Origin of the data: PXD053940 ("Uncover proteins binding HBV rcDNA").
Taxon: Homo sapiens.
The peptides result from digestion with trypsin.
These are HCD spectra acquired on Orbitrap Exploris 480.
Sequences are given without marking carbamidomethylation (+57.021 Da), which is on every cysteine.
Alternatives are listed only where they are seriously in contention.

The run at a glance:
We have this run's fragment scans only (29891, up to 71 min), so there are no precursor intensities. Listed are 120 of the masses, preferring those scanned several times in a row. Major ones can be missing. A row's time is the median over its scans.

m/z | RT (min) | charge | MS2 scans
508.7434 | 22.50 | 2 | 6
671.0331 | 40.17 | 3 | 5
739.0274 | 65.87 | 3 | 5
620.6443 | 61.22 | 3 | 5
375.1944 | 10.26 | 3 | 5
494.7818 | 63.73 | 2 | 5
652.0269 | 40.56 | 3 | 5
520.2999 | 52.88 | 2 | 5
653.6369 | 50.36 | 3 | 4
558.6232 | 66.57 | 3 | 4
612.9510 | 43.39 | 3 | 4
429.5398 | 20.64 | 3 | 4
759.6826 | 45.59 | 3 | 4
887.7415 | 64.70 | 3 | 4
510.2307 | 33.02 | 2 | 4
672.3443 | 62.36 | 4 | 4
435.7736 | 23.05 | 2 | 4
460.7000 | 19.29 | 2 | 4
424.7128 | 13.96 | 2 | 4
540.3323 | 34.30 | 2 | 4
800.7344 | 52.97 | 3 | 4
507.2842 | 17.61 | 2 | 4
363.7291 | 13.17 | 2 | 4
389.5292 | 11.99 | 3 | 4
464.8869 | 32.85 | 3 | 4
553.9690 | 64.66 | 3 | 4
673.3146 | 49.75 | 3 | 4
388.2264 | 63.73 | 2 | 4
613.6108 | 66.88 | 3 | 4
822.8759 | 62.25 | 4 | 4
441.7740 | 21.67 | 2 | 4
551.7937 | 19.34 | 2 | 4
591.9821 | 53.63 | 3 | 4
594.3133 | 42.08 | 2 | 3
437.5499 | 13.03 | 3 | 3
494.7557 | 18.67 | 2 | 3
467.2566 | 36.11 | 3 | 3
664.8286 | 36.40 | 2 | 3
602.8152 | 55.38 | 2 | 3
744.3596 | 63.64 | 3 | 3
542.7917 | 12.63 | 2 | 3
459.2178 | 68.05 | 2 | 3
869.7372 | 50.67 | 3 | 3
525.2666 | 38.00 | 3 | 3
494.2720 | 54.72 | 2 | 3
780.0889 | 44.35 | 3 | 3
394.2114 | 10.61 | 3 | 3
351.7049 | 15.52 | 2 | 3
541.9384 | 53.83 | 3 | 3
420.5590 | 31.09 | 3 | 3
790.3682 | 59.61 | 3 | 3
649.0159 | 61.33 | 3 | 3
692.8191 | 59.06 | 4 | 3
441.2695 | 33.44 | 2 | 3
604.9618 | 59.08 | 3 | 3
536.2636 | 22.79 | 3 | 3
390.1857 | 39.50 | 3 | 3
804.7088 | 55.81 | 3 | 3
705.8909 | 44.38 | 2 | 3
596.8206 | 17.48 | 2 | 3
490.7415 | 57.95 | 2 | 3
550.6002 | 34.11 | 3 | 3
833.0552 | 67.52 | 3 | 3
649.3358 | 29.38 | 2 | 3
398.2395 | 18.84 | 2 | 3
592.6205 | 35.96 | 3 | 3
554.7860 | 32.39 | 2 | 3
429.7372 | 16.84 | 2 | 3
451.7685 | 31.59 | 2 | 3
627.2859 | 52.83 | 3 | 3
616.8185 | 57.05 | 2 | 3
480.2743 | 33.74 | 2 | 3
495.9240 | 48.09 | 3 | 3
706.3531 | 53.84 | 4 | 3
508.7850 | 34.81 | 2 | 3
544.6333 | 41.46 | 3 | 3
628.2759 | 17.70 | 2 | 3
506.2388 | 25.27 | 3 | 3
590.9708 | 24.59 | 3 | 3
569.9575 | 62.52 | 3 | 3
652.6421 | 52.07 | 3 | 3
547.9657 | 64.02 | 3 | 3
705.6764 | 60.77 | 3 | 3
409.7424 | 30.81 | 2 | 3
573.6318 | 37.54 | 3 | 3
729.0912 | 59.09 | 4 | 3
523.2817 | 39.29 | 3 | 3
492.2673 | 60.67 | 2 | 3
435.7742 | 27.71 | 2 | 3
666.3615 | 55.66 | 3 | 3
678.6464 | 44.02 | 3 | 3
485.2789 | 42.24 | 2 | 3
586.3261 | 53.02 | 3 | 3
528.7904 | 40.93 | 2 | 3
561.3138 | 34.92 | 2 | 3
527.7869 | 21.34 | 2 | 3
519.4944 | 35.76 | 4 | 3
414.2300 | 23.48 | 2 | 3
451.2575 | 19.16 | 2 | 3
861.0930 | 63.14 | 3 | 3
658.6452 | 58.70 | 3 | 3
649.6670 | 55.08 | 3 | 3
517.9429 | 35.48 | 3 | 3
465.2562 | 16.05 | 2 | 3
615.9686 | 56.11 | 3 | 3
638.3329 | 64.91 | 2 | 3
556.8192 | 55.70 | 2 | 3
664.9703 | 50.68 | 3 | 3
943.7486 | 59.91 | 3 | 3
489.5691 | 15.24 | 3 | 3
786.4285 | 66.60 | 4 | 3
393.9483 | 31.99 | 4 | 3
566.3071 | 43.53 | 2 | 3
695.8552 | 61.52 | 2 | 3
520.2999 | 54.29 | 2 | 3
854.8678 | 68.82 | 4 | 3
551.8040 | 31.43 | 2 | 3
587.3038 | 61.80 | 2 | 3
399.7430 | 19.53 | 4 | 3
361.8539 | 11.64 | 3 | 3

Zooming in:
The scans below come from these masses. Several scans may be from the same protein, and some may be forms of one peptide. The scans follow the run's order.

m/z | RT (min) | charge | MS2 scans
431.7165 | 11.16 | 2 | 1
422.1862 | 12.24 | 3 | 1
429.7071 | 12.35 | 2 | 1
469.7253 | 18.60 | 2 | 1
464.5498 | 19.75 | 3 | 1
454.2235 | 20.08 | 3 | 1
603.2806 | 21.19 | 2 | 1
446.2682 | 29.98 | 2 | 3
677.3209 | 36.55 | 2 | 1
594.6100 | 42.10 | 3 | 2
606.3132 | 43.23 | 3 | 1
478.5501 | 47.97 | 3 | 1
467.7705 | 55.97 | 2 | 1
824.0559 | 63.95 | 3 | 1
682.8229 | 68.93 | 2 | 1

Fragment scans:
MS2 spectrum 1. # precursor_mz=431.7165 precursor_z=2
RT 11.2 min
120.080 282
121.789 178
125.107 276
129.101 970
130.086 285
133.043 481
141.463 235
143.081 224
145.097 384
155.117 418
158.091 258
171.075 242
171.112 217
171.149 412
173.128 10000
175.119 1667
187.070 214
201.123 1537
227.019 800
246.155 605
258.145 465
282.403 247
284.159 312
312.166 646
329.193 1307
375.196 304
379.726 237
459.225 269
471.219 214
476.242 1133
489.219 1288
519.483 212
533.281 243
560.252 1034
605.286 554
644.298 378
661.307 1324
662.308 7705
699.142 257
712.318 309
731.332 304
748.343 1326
Putative peptide: KEETEAR (90%)
Peak labels:
mz,ion
158.091,y1-NH3+
175.119,y1+
246.155,y2+
258.145,b2+
375.196,y3+
459.225,y4-NH3+
476.242,y4+
605.286,y5+
Further peaks fit a co-eluting peptide: LSTACPGR (2+), giving b2+ 201.123, y3+ 329.193, y4+ 489.219, y6+ 661.307, y7+ 748.343

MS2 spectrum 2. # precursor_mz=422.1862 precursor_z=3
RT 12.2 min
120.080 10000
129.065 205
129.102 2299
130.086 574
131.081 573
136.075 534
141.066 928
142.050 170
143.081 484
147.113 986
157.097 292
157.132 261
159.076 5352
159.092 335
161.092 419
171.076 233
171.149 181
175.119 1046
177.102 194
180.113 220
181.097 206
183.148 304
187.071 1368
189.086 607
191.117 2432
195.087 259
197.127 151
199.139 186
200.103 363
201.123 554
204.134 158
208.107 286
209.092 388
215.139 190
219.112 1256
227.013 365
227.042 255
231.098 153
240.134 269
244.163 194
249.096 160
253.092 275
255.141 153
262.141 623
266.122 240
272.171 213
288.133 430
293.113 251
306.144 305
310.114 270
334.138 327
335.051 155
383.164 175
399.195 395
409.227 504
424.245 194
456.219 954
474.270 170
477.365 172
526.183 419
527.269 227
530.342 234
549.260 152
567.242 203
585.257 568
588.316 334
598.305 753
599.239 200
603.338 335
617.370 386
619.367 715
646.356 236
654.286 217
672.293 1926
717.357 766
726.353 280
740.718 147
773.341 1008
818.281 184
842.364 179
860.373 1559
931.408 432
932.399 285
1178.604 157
Putative peptide: DAFASTSEGHDK (99%)
Peak labels:
mz,ion
120.080,imm(F)
129.102,y1-H2O+
130.086,y1-NH3+
147.113,y1+
159.076,a2+
161.092,int. ST-CO
171.076,int. ST-H2O
187.071,b2+
189.086,int. ST
191.117,int. AF-CO
195.087,int. GH
200.103,y3++
219.112,int. AF
253.092,int. HD
262.141,y2+
306.144,a3+
310.114,int. GHD
334.138,b3+
399.195,y3+
456.219,y4+
585.257,y5+
654.286,y6-H2O+
672.293,y6+
773.341,y7+
842.364,y8-H2O+
860.373,y8+
931.408,y9+

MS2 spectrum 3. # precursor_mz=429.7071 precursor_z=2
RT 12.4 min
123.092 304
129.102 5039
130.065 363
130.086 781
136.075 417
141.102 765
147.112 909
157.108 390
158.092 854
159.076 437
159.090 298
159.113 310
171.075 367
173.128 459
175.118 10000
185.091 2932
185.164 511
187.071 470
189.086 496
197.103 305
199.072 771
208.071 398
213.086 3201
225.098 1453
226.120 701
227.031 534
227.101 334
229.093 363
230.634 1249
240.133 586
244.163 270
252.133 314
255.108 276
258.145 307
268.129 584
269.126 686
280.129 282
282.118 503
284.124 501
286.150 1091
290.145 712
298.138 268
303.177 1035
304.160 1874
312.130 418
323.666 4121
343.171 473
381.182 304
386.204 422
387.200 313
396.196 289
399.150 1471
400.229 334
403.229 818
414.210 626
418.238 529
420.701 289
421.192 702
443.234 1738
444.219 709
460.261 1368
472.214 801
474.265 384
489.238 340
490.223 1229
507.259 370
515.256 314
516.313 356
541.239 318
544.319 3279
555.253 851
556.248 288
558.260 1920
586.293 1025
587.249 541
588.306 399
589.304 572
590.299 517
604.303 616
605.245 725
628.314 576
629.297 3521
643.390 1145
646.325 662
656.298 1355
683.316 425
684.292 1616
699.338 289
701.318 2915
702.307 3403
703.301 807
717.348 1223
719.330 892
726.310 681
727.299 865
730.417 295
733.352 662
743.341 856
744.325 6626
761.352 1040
Putative peptide: ERGDPER (35%) or another sequence or form (65%)
Peak labels:
mz,ion
157.108,y1-H2O+
158.092,y1-NH3+
175.118,y1+
269.126,b2-NH3+
286.150,b2+
304.160,y2+
343.171,b3+
420.701,p-H2O++
421.192,p-NH3++
555.253,b5+
656.298,a6+
684.292,b6+

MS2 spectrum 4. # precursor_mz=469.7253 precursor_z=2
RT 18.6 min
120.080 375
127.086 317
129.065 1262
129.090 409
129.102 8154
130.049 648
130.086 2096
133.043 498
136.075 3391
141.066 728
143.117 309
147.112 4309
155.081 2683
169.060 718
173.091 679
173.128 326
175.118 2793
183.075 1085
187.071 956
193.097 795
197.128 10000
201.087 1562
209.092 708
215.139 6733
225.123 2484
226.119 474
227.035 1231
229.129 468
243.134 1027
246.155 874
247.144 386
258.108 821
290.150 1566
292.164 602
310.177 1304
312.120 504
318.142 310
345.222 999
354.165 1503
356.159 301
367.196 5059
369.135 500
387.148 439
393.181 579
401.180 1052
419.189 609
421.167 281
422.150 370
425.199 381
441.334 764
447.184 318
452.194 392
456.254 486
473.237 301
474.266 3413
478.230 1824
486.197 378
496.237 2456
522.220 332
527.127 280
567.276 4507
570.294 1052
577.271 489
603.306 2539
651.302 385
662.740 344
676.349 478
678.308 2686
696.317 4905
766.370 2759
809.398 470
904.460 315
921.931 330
Putative peptide: ELEAEGYK (99%)
Peak labels:
mz,ion
129.102,y1-H2O+
130.086,y1-NH3+
136.075,imm(Y)
147.112,y1+
169.060,int. EG-H2O
173.091,int. EA-CO
183.075,int. EA-H2O
187.071,int. EG
201.087,int. EA
215.139,a2+
225.123,b2-H2O+
243.134,b2+
258.108,int. AEG
292.164,y2-H2O+
310.177,y2+
354.165,b3-H2O+
367.196,y3+
387.148,int. EAEG
421.167,int. AEGY
425.199,b4-H2O+
478.230,y4-H2O+
496.237,y4+
567.276,y5+
678.308,y6-H2O+
696.317,y6+
809.398,y7+

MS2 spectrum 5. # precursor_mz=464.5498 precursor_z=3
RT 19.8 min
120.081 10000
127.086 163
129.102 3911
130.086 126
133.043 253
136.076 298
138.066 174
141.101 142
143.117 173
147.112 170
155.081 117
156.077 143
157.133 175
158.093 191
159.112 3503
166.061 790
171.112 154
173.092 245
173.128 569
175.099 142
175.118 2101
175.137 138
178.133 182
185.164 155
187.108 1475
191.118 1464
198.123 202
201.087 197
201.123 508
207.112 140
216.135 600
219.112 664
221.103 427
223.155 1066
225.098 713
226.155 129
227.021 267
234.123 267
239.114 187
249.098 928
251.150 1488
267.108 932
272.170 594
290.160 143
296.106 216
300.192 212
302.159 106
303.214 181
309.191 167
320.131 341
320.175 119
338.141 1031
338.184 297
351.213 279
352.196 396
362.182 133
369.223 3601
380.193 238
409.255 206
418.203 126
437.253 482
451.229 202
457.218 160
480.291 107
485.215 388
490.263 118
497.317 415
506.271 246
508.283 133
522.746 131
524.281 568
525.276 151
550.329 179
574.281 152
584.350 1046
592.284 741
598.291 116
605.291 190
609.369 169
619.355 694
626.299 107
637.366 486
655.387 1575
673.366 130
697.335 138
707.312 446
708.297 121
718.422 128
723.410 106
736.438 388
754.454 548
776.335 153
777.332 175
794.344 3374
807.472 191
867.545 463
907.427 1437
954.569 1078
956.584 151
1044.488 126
Putative peptide: FAEHISDECKR (99%)
Peak labels:
mz,ion
120.081,imm(F)
133.043,imm(C(cam))
158.093,y1-NH3+
175.118,y1+
191.118,a2+
219.112,b2+
303.214,y2+
362.182,int. EHI-H2O
380.193,int. EHI
451.229,int. AEHI
457.218,a4+
485.215,b4+
522.746,y8++
592.284,y4+
598.291,b5+
707.312,y5+
776.335,y6-H2O+
794.344,y6+
907.427,y7+
1044.488,y8+

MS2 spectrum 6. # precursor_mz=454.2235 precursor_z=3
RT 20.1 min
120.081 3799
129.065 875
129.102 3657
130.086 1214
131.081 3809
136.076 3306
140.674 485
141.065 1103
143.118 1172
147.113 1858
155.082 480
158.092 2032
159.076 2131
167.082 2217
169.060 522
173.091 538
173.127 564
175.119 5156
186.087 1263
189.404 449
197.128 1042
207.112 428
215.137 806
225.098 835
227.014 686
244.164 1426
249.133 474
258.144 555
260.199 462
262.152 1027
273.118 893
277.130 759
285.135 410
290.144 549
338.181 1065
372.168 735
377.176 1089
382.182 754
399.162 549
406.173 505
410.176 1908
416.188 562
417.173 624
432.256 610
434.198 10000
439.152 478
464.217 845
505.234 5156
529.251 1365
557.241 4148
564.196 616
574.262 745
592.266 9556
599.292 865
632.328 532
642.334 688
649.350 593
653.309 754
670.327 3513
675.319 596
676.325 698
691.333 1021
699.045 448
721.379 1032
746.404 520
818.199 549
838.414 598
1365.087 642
Putative peptide: ANSHFLVSAGSDR (99%)
Peak labels:
mz,ion
120.081,imm(F)
129.065,int. AG
131.081,int. SA-CO
141.065,int. SA-H2O
158.092,a2+
159.076,int. SA
169.060,b2-NH3+
175.119,y1+
186.087,b2+
225.098,int. SH
258.144,int. VSA
273.118,b3+
285.135,int. HF
290.144,y2+
377.176,y3+
382.182,a4+
410.176,b4+
416.188,y4-H2O+
417.173,y4-NH3+
434.198,y4+
505.234,y5+
529.251,a5+
557.241,b5+
592.266,y6+
642.334,a6+
670.327,b6+
691.333,y7+
838.414,b8-H2O+

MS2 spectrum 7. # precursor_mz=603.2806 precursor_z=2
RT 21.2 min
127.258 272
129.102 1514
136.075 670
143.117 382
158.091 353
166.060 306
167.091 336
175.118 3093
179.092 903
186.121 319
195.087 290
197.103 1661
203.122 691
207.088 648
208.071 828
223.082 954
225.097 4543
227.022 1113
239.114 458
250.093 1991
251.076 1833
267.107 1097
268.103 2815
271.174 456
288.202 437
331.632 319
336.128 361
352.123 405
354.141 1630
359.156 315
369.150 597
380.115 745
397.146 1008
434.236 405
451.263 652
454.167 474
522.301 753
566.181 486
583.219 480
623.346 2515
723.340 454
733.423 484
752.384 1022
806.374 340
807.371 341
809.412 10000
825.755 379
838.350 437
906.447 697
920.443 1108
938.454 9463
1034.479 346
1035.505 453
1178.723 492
Putative peptide: (+43.01)-SHEGETAYIR (90%)
Peak labels:
mz,ion
136.075,imm(Y)
158.091,y1-NH3+
175.118,y1+
239.114,int. HE-CO
250.093,b2-H2O+
267.107,int. HE
268.103,b2+
271.174,y2-NH3+
288.202,y2+
359.156,int. GETA
369.150,a3+
397.146,b3+
434.236,y3-NH3+
451.263,y3+
454.167,b4+
522.301,y4+
623.346,y5+
752.384,y6+
809.412,y7+
920.443,y8-H2O+
938.454,y8+

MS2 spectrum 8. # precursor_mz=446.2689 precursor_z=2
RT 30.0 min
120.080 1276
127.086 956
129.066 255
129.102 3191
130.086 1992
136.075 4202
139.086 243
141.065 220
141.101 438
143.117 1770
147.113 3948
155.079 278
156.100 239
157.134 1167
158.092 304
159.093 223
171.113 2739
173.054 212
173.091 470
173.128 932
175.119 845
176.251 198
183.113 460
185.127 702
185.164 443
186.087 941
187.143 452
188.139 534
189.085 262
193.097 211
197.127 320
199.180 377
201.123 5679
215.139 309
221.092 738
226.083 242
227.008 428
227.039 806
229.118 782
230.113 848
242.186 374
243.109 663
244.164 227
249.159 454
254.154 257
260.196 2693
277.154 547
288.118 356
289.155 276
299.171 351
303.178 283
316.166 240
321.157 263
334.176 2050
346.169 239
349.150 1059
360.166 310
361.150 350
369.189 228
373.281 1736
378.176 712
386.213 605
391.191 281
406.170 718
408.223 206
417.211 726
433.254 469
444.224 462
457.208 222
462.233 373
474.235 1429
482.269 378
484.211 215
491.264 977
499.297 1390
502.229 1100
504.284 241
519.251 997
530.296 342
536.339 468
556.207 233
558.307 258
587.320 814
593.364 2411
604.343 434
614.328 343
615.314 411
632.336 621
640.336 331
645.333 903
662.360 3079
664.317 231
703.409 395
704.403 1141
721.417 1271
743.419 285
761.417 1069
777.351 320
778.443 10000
Putative peptide: IGQGYLIK (99%)
Peak labels:
mz,ion
129.102,y1-H2O+
130.086,y1-NH3+
136.075,imm(Y)
143.117,a2+
147.113,y1+
158.092,int. GQ-CO
171.113,b2+
186.087,int. GQ
193.097,int. GY-CO
221.092,int. GY
242.186,y2-H2O+
243.109,int. GQG
249.159,int. YL-CO
260.196,y2+
277.154,int. YL
299.171,b3+
334.176,int. GYL
349.150,int. QGY
373.281,y3+
406.170,int. GQGY
462.233,int. QGYL
502.229,b5-NH3+
519.251,b5+
536.339,y4+
593.364,y5+
604.343,a6+
614.328,b6-H2O+
615.314,b6-NH3+
632.336,b6+
704.403,y6-NH3+
721.417,y6+
761.417,y7-NH3+
778.443,y7+

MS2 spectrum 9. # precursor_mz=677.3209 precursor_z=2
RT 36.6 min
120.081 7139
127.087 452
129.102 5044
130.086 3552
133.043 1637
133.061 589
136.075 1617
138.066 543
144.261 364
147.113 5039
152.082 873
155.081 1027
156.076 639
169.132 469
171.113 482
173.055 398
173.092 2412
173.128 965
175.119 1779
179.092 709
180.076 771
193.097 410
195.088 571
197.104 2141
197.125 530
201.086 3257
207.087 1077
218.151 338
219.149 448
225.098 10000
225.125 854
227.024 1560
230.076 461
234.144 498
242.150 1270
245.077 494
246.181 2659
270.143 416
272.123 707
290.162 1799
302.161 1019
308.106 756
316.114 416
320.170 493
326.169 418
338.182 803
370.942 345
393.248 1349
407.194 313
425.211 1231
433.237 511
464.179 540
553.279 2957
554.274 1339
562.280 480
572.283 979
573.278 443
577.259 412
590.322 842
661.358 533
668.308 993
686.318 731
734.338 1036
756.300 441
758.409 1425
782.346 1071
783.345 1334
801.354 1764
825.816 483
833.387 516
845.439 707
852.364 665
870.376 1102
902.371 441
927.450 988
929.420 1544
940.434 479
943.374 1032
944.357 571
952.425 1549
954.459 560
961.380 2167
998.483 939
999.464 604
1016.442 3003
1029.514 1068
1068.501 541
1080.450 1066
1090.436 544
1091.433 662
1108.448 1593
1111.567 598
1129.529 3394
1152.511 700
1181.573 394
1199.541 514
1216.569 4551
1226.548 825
Putative peptide: HSLSFNDCFVK (90%)
Peak labels:
mz,ion
120.081,imm(F)
129.102,y1-H2O+
130.086,y1-NH3+
133.043,imm(C(cam))
147.113,y1+
197.104,a2+
207.087,b2-H2O+
225.098,b2+
230.076,int. ND
246.181,y2+
308.106,int. CF
320.170,b3-H2O+
338.182,b3+
393.248,y3+
425.211,b4+
464.179,int. SFND
553.279,y4+
554.274,b5-H2O+
572.283,b5+
668.308,y5+
686.318,b6+
782.346,y6+
783.345,b7-H2O+
801.354,b7+
929.420,y7+
943.374,b8-H2O+
944.357,b8-NH3+
961.380,b8+
1016.442,y8+
1080.450,a9+
1090.436,b9-H2O+
1091.433,b9-NH3+
1108.448,b9+
1129.529,y9+
1199.541,y10-NH3+
1216.569,y10+

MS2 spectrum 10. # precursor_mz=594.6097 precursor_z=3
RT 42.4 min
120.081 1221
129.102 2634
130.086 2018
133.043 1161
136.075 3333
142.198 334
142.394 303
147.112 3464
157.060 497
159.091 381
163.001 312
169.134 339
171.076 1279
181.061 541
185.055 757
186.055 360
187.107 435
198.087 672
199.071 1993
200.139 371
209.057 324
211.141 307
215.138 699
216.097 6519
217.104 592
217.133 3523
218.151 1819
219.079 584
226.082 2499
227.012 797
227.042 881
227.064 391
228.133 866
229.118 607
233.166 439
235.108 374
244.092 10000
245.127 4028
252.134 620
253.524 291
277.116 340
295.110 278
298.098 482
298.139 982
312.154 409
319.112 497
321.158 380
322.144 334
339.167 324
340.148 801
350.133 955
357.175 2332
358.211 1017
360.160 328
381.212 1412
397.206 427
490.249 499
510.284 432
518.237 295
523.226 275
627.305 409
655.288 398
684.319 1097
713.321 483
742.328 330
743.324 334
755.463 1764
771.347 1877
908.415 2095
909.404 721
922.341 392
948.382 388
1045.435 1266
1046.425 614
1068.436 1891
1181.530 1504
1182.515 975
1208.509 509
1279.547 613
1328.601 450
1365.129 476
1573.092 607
Putative peptide: NEIPFLCHSSTDYAK (99%)
Peak labels:
mz,ion
120.081,imm(F)
129.102,y1-H2O+
130.086,y1-NH3+
133.043,imm(C(cam))
136.075,imm(Y)
147.112,y1+
200.139,y2-H2O+
216.097,a2+
217.133,int. PF-CO
218.151,y2+
226.082,b2-H2O+
227.064,b2-NH3+
235.108,int. YA
244.092,b2+
245.127,int. PF
298.098,int. CH
339.167,b3-H2O+
340.148,b3-NH3+
350.133,int. DYA
357.175,b3+
358.211,int. IPF
381.212,y3+
684.319,y6+
713.321,y12++
742.328,int. PFLCHS
771.347,y7+
908.415,y8+
1068.436,y9+
1181.530,y10+
1328.601,y11+

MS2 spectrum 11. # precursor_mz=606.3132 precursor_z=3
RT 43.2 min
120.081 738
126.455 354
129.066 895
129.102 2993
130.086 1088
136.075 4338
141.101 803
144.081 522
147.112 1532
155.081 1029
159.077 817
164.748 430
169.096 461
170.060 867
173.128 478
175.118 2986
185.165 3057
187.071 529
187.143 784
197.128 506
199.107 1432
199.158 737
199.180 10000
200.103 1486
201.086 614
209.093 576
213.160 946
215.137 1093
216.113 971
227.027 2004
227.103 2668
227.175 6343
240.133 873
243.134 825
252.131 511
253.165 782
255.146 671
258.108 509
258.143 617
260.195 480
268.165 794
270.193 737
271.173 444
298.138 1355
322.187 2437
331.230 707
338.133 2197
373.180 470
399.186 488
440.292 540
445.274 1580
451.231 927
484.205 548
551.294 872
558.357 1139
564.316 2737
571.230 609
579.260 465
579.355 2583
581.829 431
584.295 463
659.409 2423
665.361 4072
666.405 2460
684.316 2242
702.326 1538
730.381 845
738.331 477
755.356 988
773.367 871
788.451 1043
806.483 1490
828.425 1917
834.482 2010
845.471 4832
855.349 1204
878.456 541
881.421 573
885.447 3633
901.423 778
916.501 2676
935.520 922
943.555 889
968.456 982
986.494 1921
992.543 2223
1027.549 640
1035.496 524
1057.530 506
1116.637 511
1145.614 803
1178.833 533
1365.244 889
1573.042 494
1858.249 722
Putative peptide: EKEDSLAQAGETINALK (99%)
Peak labels:
mz,ion
129.102,y1-H2O+
130.086,y1-NH3+
147.112,y1+
240.133,b2-H2O+
258.108,int. AGE
258.143,b2+
260.195,y2+
271.173,y5-NH3++
331.230,y3+
445.274,y4+
484.205,b4-H2O+
558.357,y5+
571.230,b5-H2O+
659.409,y6+
684.316,b6-H2O+
702.326,b6+
755.356,b7-H2O+
773.367,b7+
788.451,y7+
845.471,y8+
901.423,b8+
916.501,y9+
1027.549,y10-NH3+

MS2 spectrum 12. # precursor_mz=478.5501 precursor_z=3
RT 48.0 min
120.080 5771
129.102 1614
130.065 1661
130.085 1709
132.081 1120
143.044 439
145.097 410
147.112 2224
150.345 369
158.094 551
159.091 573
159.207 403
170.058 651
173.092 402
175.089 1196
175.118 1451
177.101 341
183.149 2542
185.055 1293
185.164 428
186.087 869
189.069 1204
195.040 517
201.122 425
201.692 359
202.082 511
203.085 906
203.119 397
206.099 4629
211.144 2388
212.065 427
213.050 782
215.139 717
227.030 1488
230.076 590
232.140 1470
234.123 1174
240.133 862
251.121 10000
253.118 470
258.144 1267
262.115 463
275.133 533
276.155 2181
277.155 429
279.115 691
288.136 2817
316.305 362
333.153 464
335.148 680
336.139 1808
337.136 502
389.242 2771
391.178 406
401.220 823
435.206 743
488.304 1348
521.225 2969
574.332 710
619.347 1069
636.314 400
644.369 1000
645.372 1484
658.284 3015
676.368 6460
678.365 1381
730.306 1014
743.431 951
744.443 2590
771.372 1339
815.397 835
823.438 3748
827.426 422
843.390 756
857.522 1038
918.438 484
Putative peptide: DNTANFLHWCR (99%)
Peak labels:
mz,ion
120.080,imm(F)
158.094,y1-NH3+
159.091,imm(W)
175.118,y1+
202.082,a2+
212.065,b2-H2O+
213.050,b2-NH3+
230.076,b2+
335.148,y2+
521.225,y3+
658.284,y4+
771.372,y5+
918.438,y6+
Further peaks fit a co-eluting peptide: MFGMVLEK (2+), giving y1+ 147.112, y2+ 276.155, b2+ 279.115, b3+ 336.139, y4+ 488.304, y5+ 619.347, y6+ 676.368, y7+ 823.438

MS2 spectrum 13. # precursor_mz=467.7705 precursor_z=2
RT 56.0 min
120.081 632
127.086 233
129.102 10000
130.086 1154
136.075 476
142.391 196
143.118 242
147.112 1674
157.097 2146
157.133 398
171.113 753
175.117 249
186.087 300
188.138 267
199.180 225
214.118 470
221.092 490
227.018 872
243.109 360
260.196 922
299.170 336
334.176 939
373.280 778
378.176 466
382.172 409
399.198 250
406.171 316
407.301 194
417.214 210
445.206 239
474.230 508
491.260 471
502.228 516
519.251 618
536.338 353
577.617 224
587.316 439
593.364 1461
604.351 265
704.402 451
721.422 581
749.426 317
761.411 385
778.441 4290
Relative to scan 8, this peptide measures about 43.00 Da heavier. Shared peaks include that scan's y1+, y2+, y3+, y4+, y5+, y6+ and y7+. Moved by the same mass: scan 8's b2+ to 214.118.
Putative peptide: (+43.01)-IGQGYLIK (85%) or another sequence or form (15%)
Peak labels:
mz,ion
129.102,a1+
130.086,y1-NH3+
136.075,imm(Y)
147.112,y1+
157.097,b1+
186.087,int. GQ
214.118,b2+
221.092,int. GY
243.109,int. GQG
260.196,y2+
334.176,int. GYL
373.280,y3+
382.172,b4-NH3+
399.198,b4+
406.171,int. GQGY
536.338,y4+
593.364,y5+
704.402,y6-NH3+
721.422,y6+
761.411,y7-NH3+
778.441,y7+

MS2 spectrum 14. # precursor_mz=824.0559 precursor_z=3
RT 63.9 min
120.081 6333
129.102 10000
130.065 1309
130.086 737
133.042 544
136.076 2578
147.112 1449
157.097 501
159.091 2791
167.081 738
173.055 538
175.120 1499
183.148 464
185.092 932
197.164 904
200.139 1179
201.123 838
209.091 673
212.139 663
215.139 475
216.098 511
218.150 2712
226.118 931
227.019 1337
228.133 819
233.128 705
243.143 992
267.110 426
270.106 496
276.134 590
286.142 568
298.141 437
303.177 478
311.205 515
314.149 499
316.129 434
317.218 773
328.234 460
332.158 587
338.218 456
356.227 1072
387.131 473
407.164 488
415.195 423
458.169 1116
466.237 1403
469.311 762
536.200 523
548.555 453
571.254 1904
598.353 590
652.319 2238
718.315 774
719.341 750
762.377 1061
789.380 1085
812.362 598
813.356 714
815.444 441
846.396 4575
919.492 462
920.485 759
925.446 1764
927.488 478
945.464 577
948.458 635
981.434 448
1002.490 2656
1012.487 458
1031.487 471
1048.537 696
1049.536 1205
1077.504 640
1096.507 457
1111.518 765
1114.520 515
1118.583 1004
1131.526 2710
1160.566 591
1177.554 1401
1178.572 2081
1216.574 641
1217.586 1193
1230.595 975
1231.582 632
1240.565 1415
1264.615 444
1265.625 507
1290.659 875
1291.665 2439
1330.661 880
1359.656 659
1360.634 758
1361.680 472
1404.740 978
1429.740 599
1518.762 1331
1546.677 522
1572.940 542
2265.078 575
Putative peptide: YPGDHELLWEVEGVGHWYQR (99%)
Peak labels:
mz,ion
136.076,imm(Y)
159.091,imm(W)
175.120,y1+
233.128,a2+
270.106,int. PGD
286.142,int. VEG
303.177,y2+
407.164,int. PGDH
415.195,y6-NH3++
466.237,y3+
652.319,y4+
789.380,y5+
812.362,b7+
846.396,y6+
925.446,b8+
945.464,y7+
1002.490,y8+
1096.507,y18-H2O++
1111.518,b9+
1114.520,y9-NH3+
1131.526,y9+
1230.595,y10+
1240.565,b10+
1359.656,y11+
Further peaks fit a co-eluting peptide: KNILEESLCELVAK (2+), giving y1+ 147.112, y2+ 218.150, b2+ 243.143, y3+ 317.218, b3+ 356.227, b4+ 469.311, b5+ 598.353, y8+ 919.492, y9+ 1048.537, y11+ 1290.659

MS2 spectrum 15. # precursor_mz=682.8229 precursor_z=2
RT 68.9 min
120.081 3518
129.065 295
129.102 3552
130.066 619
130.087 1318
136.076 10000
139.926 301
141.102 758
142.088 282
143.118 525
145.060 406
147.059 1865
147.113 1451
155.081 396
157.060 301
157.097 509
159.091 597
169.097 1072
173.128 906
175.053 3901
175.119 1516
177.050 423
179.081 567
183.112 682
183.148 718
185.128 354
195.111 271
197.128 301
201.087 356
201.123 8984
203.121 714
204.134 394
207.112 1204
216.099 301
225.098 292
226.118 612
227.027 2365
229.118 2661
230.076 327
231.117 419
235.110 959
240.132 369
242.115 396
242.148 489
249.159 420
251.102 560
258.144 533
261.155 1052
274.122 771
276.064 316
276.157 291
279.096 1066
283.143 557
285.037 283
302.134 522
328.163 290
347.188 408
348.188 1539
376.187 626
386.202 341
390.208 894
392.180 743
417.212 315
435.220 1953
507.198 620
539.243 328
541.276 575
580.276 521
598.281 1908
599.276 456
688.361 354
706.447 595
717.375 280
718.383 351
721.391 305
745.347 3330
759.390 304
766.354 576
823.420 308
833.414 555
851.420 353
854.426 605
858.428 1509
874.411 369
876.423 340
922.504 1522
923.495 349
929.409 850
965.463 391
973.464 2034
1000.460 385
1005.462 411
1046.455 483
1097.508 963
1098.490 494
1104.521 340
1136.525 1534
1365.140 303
Putative peptide: DLYDIFYSSGGK (99%)
Peak labels:
mz,ion
120.081,imm(F)
129.102,y1-H2O+
130.087,y1-NH3+
136.076,imm(Y)
145.060,int. SG
147.113,y1+
201.123,a2+
204.134,y2+
229.118,b2+
251.102,int. YS
261.155,y3+
279.096,int. YD
348.188,y4+
376.187,int. DIF
392.180,b3+
417.212,y5-H2O+
435.220,y5+
580.276,y6-H2O+
598.281,y6+
745.347,y7+
858.428,y8+
973.464,y9+
1136.525,y10+

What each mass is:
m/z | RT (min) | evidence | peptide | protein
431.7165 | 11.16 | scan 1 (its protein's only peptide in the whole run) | KEETEAR | TMEM132A (rests on one peptide)
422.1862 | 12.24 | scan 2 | DAFASTSEGHDK | FAM169A
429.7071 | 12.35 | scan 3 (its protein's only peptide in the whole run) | ERGDPER (only a guess) | OS9, if the peptide is right (rests on one peptide)
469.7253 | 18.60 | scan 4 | ELEAEGYK | PNKP
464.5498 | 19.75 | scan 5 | FAEHISDECKR | RPL3
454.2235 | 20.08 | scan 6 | ANSHFLVSAGSDR | GTF3C2
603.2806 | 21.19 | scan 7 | (+43.01)-SHEGETAYIR | SRSF1
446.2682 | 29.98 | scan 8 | IGQGYLIK | RPL3
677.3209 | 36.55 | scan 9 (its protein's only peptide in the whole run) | HSLSFNDCFVK | FOXA1 (or a close relative) (rests on one peptide)
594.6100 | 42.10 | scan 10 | NEIPFLCHSSTDYAK | FAM169A
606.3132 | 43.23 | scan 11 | EKEDSLAQAGETINALK | MAD1L1
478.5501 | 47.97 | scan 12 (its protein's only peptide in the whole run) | DNTANFLHWCR | GAS2L3 (rests on one peptide)
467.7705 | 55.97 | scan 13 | (+43.01)-IGQGYLIK | RPL3
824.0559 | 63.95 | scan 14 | YPGDHELLWEVEGVGHWYQR | FAM169A
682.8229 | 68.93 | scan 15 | DLYDIFYSSGGK | ZNF318

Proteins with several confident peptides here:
- Scans 2, 10 and 14: 3 peptides of Soluble lamin-associated protein of 75 kDa (FAM169A, Q9Y6X4). These scans cover residues 132-146, 232-251 and 310-321 of its 670 residues.
- Scans 5, 8 and 13: 2 peptides of Large ribosomal subunit protein uL3 (RPL3, P39023). These scans cover residues 106-116 and 287-294 of its 403 residues.